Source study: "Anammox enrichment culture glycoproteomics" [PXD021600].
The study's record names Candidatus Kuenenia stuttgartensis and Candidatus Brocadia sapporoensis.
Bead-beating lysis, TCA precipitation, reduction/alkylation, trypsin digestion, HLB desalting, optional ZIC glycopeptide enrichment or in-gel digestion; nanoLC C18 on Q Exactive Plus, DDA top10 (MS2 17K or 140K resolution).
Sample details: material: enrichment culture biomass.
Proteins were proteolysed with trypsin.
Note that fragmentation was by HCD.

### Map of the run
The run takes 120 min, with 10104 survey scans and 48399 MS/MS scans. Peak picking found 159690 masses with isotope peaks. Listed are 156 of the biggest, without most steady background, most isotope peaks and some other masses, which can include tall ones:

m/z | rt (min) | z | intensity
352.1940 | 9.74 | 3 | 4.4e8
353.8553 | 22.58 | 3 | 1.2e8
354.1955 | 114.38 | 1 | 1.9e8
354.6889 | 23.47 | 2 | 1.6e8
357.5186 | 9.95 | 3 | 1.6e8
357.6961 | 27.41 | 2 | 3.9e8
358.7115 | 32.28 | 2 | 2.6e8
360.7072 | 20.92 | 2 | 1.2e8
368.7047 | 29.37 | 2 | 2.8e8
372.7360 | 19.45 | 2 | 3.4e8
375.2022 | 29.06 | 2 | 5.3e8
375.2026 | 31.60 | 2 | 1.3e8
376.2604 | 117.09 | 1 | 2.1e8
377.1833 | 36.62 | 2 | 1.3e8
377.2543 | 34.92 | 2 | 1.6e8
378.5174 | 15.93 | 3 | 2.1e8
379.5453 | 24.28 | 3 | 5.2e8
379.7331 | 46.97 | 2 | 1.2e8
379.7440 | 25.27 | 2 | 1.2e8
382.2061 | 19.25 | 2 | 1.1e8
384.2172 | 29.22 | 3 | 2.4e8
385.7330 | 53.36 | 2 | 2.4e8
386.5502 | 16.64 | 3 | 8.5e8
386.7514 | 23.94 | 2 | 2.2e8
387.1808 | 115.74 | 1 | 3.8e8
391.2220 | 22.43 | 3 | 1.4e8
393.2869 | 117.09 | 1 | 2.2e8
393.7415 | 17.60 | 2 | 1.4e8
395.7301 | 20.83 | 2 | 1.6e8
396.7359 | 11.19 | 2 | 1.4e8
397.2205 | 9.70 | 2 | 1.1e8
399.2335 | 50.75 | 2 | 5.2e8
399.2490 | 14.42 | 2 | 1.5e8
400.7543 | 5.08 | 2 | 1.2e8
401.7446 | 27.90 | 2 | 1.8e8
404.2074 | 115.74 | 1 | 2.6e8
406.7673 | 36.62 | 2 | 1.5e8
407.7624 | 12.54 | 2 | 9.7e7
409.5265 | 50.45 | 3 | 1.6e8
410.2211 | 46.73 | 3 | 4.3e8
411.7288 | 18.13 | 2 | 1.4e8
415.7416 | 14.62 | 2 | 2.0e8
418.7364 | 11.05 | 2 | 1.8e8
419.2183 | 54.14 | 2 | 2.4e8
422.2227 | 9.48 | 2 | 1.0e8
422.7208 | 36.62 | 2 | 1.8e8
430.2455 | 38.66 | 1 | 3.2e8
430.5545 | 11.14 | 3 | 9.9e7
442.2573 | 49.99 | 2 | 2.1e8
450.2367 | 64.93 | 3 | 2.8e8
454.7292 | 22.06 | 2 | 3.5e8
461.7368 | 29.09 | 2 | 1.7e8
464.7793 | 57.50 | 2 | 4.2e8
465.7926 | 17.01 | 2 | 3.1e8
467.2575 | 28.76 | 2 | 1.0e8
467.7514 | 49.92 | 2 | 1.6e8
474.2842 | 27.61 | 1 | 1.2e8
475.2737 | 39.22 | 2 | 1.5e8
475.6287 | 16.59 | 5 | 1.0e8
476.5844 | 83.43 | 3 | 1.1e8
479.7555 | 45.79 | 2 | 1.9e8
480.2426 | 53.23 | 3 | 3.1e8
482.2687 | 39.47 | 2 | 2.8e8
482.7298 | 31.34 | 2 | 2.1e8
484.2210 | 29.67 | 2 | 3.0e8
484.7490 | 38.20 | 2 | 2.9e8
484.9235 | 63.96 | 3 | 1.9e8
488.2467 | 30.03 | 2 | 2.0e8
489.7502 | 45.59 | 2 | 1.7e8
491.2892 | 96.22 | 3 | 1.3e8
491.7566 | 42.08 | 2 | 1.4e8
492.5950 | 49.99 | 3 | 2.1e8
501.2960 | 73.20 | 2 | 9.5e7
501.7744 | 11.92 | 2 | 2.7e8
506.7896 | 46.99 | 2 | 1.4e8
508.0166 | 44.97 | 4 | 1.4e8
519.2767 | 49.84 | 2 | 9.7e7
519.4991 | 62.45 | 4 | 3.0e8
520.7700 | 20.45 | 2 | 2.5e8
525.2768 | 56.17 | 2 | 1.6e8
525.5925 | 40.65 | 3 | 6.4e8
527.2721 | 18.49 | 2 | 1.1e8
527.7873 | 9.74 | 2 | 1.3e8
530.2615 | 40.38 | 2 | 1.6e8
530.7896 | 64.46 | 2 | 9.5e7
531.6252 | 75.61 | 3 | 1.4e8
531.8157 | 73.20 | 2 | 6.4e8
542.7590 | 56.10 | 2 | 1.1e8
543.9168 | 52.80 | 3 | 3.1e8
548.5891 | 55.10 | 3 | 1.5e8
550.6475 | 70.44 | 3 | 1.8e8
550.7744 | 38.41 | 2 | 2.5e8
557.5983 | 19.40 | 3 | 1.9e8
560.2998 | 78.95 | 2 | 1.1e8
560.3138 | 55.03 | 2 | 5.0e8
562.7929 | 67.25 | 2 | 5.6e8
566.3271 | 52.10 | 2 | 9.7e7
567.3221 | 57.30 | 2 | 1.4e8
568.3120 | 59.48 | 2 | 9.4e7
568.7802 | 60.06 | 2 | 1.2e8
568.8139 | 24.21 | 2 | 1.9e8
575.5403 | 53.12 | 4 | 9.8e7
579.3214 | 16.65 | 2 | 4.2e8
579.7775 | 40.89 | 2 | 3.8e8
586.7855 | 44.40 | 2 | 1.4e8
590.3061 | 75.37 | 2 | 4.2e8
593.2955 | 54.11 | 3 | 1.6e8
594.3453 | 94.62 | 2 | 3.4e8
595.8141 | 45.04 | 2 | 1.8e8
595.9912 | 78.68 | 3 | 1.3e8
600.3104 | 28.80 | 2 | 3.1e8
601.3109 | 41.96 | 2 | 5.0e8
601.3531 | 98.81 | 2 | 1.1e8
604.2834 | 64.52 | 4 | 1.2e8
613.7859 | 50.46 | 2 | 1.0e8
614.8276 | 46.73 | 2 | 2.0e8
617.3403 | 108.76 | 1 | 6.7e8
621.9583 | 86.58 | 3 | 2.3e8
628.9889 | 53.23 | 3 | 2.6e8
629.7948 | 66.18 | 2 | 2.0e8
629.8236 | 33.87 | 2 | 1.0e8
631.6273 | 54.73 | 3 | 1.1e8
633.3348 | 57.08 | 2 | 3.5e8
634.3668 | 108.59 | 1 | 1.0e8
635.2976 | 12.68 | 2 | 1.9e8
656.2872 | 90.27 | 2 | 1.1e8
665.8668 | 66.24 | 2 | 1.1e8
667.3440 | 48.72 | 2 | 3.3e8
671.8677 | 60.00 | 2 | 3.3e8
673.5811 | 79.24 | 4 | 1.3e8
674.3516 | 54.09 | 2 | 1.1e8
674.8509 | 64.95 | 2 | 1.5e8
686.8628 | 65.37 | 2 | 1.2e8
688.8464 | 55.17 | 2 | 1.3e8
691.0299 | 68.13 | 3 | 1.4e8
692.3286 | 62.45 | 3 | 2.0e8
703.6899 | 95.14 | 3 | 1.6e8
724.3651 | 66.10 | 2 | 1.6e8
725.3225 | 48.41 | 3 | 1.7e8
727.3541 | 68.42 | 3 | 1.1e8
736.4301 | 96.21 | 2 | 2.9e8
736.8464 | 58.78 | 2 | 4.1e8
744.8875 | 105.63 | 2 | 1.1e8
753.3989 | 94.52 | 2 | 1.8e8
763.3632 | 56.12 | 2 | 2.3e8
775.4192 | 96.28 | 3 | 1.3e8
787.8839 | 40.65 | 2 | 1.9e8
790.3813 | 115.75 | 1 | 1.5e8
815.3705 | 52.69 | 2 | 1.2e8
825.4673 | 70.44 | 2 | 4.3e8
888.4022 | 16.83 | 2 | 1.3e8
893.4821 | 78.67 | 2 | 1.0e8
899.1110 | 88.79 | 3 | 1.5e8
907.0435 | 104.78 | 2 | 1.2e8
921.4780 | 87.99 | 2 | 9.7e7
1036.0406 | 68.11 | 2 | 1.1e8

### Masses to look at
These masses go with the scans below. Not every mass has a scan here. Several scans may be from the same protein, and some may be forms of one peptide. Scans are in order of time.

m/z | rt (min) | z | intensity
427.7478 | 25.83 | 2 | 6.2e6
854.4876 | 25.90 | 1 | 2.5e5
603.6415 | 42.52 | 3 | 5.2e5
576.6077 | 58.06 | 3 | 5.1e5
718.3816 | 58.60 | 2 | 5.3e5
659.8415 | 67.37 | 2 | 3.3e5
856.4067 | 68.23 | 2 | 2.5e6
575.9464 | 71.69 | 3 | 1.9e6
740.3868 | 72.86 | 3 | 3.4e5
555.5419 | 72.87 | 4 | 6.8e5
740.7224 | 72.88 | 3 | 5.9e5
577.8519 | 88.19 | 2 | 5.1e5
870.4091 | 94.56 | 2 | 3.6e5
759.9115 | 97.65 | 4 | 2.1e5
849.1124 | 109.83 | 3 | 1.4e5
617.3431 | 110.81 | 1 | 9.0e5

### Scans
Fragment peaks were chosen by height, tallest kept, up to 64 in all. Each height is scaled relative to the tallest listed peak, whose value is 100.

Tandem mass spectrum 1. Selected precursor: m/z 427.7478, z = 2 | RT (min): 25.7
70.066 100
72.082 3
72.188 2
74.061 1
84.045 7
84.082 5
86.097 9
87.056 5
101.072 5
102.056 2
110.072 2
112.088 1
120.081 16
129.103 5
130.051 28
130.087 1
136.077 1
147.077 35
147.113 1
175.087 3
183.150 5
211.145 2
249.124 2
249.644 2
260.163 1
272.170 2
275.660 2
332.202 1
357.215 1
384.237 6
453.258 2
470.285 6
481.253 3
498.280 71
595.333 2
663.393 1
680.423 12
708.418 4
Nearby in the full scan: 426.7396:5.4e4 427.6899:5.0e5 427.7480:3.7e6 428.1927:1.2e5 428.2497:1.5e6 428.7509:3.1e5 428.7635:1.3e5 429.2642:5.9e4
Marked peaks: P immonium 70.066, Q-NH3 immonium 84.045, L/I immonium 86.097, N immonium 87.056, Q immonium 101.072, R-NH3 immonium 112.088, y1-NH3 130.051, y1 147.077, internal-PL-CO 183.150, internal-PL 211.145, b4^2 249.644, y2 260.163, y3 357.215, b3 384.237, a4 470.285, b4-NH3 481.253, b4 498.280, b5 595.333, a6 680.423, b6 708.418
Peptide: RINNPLQ [high]
From: Exported protein (KsCSTR_21230, Q1Q303, Kuenenia stuttgartiensis)

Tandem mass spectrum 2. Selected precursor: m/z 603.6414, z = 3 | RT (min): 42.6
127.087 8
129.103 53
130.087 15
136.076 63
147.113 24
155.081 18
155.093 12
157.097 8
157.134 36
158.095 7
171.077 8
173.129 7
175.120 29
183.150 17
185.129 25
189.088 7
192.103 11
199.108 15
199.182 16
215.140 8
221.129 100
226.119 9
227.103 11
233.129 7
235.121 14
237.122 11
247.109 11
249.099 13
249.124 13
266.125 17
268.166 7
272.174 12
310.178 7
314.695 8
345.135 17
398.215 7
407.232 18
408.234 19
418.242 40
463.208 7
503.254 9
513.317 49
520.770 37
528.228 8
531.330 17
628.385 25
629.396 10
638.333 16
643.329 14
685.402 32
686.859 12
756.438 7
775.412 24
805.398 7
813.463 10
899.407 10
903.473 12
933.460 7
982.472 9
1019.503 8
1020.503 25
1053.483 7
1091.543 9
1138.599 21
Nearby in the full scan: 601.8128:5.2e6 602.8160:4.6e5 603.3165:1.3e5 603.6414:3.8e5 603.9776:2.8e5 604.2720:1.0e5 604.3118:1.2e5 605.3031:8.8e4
Marked peaks: y1-NH3 158.095, y1 175.120, a2 221.129, internal-PGA 226.119, b2 249.124, internal-GPI 268.166, y6^2 314.695, y9^2 407.232, y4 418.242, internal-PHGGGG 463.208, y5-H2O 513.317, y5 531.330, y6 628.385, y15^2 638.333, y7 685.402, y16^2 686.859, y8 756.438, y9 813.463, b10 899.407, b12 1053.483, y14 1138.599
Peptide: TFSTPHGGGGPGAGPIGVSR [very high]
From: Probable glycine dehydrogenase (decarboxylating) subunit 2 (gcvPB, A0A2C9CD15, Kuenenia stuttgartiensis)

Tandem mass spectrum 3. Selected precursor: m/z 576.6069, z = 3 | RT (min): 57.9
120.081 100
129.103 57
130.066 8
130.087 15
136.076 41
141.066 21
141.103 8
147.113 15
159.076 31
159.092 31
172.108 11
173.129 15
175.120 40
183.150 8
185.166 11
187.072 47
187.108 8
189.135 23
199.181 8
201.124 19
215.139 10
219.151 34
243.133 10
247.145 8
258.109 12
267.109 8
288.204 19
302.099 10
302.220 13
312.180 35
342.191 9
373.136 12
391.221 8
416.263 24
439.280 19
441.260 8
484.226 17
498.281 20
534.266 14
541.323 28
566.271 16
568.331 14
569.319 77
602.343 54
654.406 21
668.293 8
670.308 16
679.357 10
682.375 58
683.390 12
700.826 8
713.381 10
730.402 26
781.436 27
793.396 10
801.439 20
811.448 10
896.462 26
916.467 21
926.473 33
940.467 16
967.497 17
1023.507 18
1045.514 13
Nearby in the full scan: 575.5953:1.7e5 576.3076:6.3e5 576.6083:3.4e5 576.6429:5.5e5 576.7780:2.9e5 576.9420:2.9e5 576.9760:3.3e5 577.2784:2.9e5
Marked peaks: F immonium 120.081, Y immonium 136.076, y1 175.120, a2 219.151, b2 247.145, y4 566.271, y5 679.357, y6 793.396, y7 940.467, y8-CH4SO 1023.507
Peptide: VFQEHM[Oxidation]FNLNNYR [very high]
From: Exported protein (KsCSTR_21230, Q1Q303, Kuenenia stuttgartiensis)

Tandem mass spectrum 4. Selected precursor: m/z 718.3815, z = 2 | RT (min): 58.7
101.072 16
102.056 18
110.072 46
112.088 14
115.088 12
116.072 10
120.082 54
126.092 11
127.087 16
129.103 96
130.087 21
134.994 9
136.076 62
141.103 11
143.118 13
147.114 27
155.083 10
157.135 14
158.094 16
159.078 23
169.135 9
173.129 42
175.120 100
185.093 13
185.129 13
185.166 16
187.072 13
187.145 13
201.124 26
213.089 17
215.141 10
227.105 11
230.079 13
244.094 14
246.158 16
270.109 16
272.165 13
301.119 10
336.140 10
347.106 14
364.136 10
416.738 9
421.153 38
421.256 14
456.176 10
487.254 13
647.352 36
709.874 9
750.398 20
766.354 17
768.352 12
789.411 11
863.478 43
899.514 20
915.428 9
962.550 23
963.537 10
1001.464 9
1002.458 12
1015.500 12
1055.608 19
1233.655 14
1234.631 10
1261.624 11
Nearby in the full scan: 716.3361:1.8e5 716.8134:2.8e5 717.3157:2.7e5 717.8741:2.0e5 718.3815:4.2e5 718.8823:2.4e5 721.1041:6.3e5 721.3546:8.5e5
Marked peaks: E immonium 102.056, R-NH3 immonium 112.088, Y immonium 136.076, y1-NH3 158.094, b2 159.078, y1 175.120, b3-H2O 270.109, internal-GEN 301.119, b5-NH3 456.176, y6 750.398, y7 863.478, y8 962.550
Peptide: TGENAVLNANYLR isolated at M+1 [moderate]
From: Probable glycine dehydrogenase (decarboxylating) subunit 2 (gcvPB, A0A2C9CD15, Kuenenia stuttgartiensis), if the peptide is right

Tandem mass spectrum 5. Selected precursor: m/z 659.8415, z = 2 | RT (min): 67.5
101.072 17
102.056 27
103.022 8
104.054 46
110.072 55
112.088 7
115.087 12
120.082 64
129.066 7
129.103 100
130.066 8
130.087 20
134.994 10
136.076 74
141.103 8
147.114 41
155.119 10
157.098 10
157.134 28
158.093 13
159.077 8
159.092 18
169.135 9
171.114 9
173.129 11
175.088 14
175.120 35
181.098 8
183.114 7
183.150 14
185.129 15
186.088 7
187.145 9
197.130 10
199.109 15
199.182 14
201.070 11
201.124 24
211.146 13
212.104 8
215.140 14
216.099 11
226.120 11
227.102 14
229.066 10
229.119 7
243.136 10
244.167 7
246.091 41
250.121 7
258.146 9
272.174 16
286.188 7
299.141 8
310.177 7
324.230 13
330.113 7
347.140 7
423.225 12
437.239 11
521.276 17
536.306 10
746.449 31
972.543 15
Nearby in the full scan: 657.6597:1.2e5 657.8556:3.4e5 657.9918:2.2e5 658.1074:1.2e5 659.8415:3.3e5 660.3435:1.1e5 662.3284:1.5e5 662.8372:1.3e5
Marked peaks: E immonium 102.056, M immonium 104.054, F immonium 120.082, y1-H2O 129.103, y1-NH3 130.087, y1 147.114, b2-NH3 229.066, b2 246.091, y2-H2O 258.146, internal-PLI 324.230, b3-NH3 330.113, b3 347.140, y3 423.225, internal-PEPL 437.239, y4 536.306, y6 746.449, y8 972.543
Peptide: MNTPEPLIFEK [high]
From: Probable glycine dehydrogenase (decarboxylating) subunit 2 (gcvPB, A0A2C9CD15, Kuenenia stuttgartiensis)

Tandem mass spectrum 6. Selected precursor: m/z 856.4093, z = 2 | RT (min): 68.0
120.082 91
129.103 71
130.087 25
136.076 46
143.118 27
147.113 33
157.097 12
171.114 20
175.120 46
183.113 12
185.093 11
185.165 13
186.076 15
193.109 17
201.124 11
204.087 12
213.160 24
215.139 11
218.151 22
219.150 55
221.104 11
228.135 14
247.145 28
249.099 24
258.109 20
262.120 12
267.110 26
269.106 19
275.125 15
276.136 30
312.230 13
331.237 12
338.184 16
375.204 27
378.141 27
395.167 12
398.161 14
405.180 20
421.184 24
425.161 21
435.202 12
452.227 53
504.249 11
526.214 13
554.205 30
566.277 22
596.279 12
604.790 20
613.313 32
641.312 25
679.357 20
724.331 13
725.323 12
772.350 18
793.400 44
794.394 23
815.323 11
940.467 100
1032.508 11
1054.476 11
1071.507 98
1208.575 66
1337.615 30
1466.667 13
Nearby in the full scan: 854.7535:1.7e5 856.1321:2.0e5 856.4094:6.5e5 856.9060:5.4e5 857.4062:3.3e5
Compared with scan 3, this peptide measures about 15.99 Da lighter. Shared peaks include scan 3's b2, y1, y4, y5, y6 and y7.
Marked peaks: F immonium 120.082, Y immonium 136.076, y1 175.120, a2 219.150, internal-NL 228.135, b2 247.145, internal-EH-H2O 249.099, internal-QE 258.109, internal-FN 262.120, internal-EH 267.110, internal-FQ 276.136, y2 338.184, b3 375.204, internal-QEH 395.167, internal-FQE 405.180, y3-NH3 435.202, y3 452.227, b4 504.249, internal-QEHM 526.214, y4 566.277, y9-NH3^2 596.279, y9^2 604.790, a5 613.313, b5 641.312, y5 679.357, y11-H2O^2 724.331, b6 772.350, y6 793.400, y7 940.467, y8-NH3 1054.476, y8 1071.507, y9 1208.575, y10 1337.615
Peptide: VFQEHMFNLNNYR [very high]
From: Exported protein (KsCSTR_21230, Q1Q303, Kuenenia stuttgartiensis)

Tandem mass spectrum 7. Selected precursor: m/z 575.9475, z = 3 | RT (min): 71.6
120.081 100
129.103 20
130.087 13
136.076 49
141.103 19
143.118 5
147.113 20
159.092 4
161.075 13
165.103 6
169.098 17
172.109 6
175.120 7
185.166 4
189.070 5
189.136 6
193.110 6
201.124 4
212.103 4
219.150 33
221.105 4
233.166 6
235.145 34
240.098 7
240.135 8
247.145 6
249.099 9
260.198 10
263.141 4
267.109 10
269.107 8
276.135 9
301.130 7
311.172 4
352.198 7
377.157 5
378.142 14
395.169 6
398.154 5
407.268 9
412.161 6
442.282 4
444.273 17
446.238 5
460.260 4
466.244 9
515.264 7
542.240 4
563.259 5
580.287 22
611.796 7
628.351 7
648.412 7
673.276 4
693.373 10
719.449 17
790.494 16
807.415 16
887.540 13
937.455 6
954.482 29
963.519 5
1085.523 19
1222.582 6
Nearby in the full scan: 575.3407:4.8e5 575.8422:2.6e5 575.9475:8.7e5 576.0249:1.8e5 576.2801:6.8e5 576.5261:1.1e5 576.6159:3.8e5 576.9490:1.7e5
Against scan 6, this peptide measures about 14.02 Da heavier. The peaks in common include scan 6's b2. Shifted by that mass: scan 6's y1 to 189.136, y2 to 352.198, y3 to 466.244, y4 to 580.287, y5 to 693.373.
Marked peaks: F immonium 120.081, Y immonium 136.076, y1-NH3 172.109, y1 189.136, a2 219.150, b2 247.145, internal-EH-H2O 249.099, internal-EH 267.109, internal-HM 269.107, internal-FQ 276.135, y2 352.198, internal-QEH-H2O 377.157, internal-QEH 395.169, internal-EHM 398.154, y3 466.244, internal-FQEH 542.240, y4-NH3 563.259, y4 580.287, y9^2 611.796, y5 693.373, y6 807.415, y7-NH3 937.455, y7 954.482, y8 1085.523, y9 1222.582
Peptide: VFQEHMFNLNNYR[Methyl] [high]
From: Exported protein (KsCSTR_21230, Q1Q303, Kuenenia stuttgartiensis)

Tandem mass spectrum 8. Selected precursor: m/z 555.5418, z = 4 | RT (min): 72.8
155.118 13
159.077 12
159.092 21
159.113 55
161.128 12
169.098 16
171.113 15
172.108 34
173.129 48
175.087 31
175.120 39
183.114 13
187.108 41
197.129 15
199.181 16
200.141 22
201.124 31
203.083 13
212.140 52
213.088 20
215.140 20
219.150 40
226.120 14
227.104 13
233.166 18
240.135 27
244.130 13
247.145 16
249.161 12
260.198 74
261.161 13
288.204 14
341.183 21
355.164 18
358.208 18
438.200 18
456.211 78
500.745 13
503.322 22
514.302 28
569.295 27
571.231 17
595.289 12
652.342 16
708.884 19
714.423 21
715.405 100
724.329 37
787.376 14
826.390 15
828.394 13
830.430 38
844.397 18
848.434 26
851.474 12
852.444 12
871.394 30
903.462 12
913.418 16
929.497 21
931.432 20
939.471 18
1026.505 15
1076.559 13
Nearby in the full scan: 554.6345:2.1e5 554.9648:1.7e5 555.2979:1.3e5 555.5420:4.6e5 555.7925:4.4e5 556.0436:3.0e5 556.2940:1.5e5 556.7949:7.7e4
Marked peaks: a2 159.113, b2-H2O 169.098, b2 187.108, y2 260.198, internal-PDK 341.183, y6^2 358.208, internal-DPDK 456.211, y4 503.322, internal-PDKDI 569.295, y6 715.405, y7 830.430, y8 929.497, y9 1076.559
Peptide: VSSLTNHFGSIFVDPDKDIK [high]
From: Exported protein (KsCSTR_21230, Q1Q303, Kuenenia stuttgartiensis)

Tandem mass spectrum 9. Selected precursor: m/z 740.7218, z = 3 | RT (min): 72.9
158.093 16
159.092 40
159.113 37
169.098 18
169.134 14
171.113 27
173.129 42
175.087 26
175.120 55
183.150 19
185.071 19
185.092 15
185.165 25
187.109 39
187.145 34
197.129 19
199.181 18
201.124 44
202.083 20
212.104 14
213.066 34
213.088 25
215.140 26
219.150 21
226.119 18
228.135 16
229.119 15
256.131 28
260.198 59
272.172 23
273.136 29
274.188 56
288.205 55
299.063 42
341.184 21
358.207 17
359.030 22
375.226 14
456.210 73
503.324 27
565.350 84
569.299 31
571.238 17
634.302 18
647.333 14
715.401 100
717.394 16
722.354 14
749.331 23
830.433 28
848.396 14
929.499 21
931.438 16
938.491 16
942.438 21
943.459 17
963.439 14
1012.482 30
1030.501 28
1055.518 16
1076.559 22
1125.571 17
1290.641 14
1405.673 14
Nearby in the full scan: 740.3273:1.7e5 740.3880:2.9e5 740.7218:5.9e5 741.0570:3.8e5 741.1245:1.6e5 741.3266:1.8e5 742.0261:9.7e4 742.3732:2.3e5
Marked peaks: a2 159.113, b2-H2O 169.098, b2 187.109, b3-H2O 256.131, y2 260.198, internal-PDK 341.184, y6^2 358.207, y3 375.226, internal-DPDK 456.210, y4 503.324, internal-PDKDI 569.299, y6 715.401, b7-NH3 722.354, y7 830.433, y8 929.499, b9 943.459, b10-H2O 1012.482, b10 1030.501, y9 1076.559, b11-H2O 1125.571, b12 1290.641
Peptide: VSSLTNHFGSIFVDPDKDIK isolated at M+1 [very high]
From: Exported protein (KsCSTR_21230, Q1Q303, Kuenenia stuttgartiensis)

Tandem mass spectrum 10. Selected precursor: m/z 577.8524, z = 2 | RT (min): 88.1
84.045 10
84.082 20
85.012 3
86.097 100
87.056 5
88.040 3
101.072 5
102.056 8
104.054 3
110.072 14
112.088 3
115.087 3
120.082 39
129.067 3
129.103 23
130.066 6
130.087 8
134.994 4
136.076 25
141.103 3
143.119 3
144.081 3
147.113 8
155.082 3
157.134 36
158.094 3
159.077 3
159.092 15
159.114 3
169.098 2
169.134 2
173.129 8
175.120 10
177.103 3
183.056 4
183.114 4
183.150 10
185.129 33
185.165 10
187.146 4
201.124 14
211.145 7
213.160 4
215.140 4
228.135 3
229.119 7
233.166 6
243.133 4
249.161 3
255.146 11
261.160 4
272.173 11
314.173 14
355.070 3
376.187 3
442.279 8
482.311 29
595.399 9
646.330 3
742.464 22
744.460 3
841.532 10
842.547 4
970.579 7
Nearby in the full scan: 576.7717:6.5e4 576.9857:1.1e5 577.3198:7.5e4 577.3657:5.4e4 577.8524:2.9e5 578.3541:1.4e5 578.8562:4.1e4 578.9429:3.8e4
Marked peaks: E-H2O immonium 84.045, L/I immonium 86.097, E immonium 102.056, R-NH3 immonium 112.088, F immonium 120.082, a2 157.134, y1-NH3 158.094, y1 175.120, internal-LP-CO 183.150, b2 185.129, internal-EV-CO 201.124, internal-LP 211.145, internal-LE-CO 215.140, internal-EV 229.119, internal-FL-CO 233.166, internal-LE 243.133, y2-NH3 255.146, internal-FL 261.160, y2 272.173, b3 314.173, internal-EVF 376.187, y4 482.311, y5 595.399, y6 742.464, y7 841.532, y8 970.579
Peptide: ALEVFLPIPR [very high]
From: Probable glycine dehydrogenase (decarboxylating) subunit 2 (gcvPB, A0A2C9CD15, Kuenenia stuttgartiensis)

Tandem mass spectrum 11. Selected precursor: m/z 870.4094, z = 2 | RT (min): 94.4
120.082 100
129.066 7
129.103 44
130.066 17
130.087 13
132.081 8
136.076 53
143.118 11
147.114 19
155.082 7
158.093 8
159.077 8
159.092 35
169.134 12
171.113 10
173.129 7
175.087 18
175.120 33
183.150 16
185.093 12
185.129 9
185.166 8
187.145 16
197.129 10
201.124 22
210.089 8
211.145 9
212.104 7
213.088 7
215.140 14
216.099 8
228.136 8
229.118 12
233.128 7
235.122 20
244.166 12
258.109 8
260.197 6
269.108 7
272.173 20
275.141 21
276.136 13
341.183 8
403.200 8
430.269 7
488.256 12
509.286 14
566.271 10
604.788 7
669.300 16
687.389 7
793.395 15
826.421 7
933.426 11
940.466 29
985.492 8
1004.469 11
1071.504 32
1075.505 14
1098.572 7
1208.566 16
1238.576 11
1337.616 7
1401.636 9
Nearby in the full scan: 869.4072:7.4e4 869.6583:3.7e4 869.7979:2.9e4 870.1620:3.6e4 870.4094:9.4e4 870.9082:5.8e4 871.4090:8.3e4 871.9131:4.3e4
Against scan 6, the neutral mass is about 28.00 Da heavier. The peaks in common include that scan's y1, y4, y6, y7, y8, y9, y9^2 and y10. Moved by the same mass: scan 6's b2 to 275.141, b3 to 403.200, b5 to 669.300.
Marked peaks: F immonium 120.082, Y immonium 136.076, y1-NH3 158.093, y1 175.120, b2 275.141, b3 403.200, y4 566.271, y9^2 604.788, b5 669.300, y6 793.395, y7 940.466, y8 1071.504, y9 1208.566, y10 1337.616
Peptide: [Formyl]-VFQEHMFNLNNYR [high]
From: Exported protein (KsCSTR_21230, Q1Q303, Kuenenia stuttgartiensis)

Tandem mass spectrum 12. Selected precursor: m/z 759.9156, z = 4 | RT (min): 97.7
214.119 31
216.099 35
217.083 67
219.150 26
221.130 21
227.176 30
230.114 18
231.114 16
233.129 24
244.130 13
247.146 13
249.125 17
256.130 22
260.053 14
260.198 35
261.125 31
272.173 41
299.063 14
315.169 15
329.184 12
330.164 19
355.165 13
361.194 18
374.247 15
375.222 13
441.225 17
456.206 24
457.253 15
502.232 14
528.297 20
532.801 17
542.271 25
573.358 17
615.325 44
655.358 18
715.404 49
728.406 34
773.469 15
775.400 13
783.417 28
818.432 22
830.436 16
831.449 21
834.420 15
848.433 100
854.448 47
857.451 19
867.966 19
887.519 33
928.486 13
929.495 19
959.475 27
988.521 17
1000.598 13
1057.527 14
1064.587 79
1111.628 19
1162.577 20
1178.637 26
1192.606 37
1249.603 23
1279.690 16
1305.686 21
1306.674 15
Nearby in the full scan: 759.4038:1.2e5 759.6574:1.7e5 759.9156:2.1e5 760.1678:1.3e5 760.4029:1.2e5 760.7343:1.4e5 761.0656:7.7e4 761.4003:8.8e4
Marked peaks: b2 227.176, y2 260.198, b3 374.247, y3 375.222, y6 715.404, y7 830.436, y8 929.495
Peptide: IIFVTDKVSSLTNHFGSIFVDPDKDIK isolated at M+1 [high]
From: Exported protein (KsCSTR_21230, Q1Q303, Kuenenia stuttgartiensis)

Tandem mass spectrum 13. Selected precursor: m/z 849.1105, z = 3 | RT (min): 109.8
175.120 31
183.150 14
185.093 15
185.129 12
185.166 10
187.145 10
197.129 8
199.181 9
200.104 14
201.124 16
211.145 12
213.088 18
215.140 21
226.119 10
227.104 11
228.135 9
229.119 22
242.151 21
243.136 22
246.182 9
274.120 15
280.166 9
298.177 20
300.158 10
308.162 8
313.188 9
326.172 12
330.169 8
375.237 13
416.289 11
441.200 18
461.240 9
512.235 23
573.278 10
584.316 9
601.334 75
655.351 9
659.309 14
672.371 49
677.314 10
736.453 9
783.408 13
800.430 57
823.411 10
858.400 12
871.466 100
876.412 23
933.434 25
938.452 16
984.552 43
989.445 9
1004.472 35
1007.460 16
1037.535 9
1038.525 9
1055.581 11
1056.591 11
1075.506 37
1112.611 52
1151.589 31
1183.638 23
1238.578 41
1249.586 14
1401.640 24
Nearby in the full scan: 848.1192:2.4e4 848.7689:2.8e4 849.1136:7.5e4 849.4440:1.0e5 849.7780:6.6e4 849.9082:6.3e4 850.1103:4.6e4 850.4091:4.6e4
Marked peaks: y1 175.120, internal-IA 185.129, internal-TL-CO 187.145, internal-TL-H2O 197.129, internal-AQ 200.104, internal-TV 201.124, b2-H2O 213.088, internal-TL 215.140, internal-PE 227.104, internal-LD 229.119, internal-IAG 242.151, internal-IE 243.136, internal-LDA 300.158, internal-IAQ 313.188, b3-H2O 326.172, internal-TLD 330.169, y3 375.237, b4-H2O 441.200, b5-H2O 512.235, y5 601.334, y6-NH3 655.351, b6-H2O 659.309, y6 672.371, b6 677.314, y7-NH3 783.408, y7 800.430, b9-H2O 858.400, y8 871.466, b9 876.412, y9 984.552, b10-H2O 989.445, b10 1007.460, y10 1055.581, y10 isotope 1056.591, y11 1112.611, y12 1183.638, b12 1249.586
Peptide: ETLDAFAGAMIEIAGAIAQAPETVR [very high]
From: Probable glycine dehydrogenase (decarboxylating) subunit 2 (gcvPB, A0A2C9CD15, Kuenenia stuttgartiensis)
Probably co-isolated: SPIYYAAGSIEEGEGR (2+), giving b2 185.093, b3 298.177, b4 461.240, y9 933.434, y10 1004.472, y11 1075.506, y12 1238.578, y13 1401.640

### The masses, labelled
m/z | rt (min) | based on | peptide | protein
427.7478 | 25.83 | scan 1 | RINNPLQ | Exported protein (Q1Q303)
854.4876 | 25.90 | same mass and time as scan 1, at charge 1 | RINNPLQ | Exported protein (Q1Q303)
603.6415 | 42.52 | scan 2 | TFSTPHGGGGPGAGPIGVSR | gcvPB
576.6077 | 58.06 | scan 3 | VFQEHM[Oxidation]FNLNNYR | Exported protein (Q1Q303)
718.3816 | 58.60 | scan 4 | TGENAVLNANYLR isolated at M+1 (uncertain) | gcvPB, if the peptide is right
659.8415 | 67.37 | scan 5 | MNTPEPLIFEK | gcvPB
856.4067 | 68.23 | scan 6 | VFQEHMFNLNNYR | Exported protein (Q1Q303)
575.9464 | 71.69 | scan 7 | VFQEHMFNLNNYR[Methyl] | Exported protein (Q1Q303)
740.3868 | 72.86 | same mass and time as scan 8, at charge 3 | VSSLTNHFGSIFVDPDKDIK | Exported protein (Q1Q303)
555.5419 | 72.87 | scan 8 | VSSLTNHFGSIFVDPDKDIK | Exported protein (Q1Q303)
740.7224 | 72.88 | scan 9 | VSSLTNHFGSIFVDPDKDIK isolated at M+1 | Exported protein (Q1Q303)
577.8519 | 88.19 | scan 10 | ALEVFLPIPR | gcvPB
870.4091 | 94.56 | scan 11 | [Formyl]-VFQEHMFNLNNYR | Exported protein (Q1Q303)
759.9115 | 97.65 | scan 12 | IIFVTDKVSSLTNHFGSIFVDPDKDIK isolated at M+1 | Exported protein (Q1Q303)
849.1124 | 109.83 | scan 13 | ETLDAFAGAMIEIAGAIAQAPETVR | gcvPB
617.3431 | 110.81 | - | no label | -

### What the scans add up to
- Scans 1, 3, 6, 7, 8, 9, 11 and 12: 4 peptides of Exported protein (KsCSTR_21230, Q1Q303, Kuenenia stuttgartiensis). These scans cover residues 149-188 and 236-242 of its 242 residues.
- Scans 2, 5, 10 and 13: 4 peptides of Probable glycine dehydrogenase (decarboxylating) subunit 2 (gcvPB, A0A2C9CD15, Kuenenia stuttgartiensis). These scans cover residues 1-11, 272-301 and 434-458 of its 486 residues. Scan 4 may belong here too.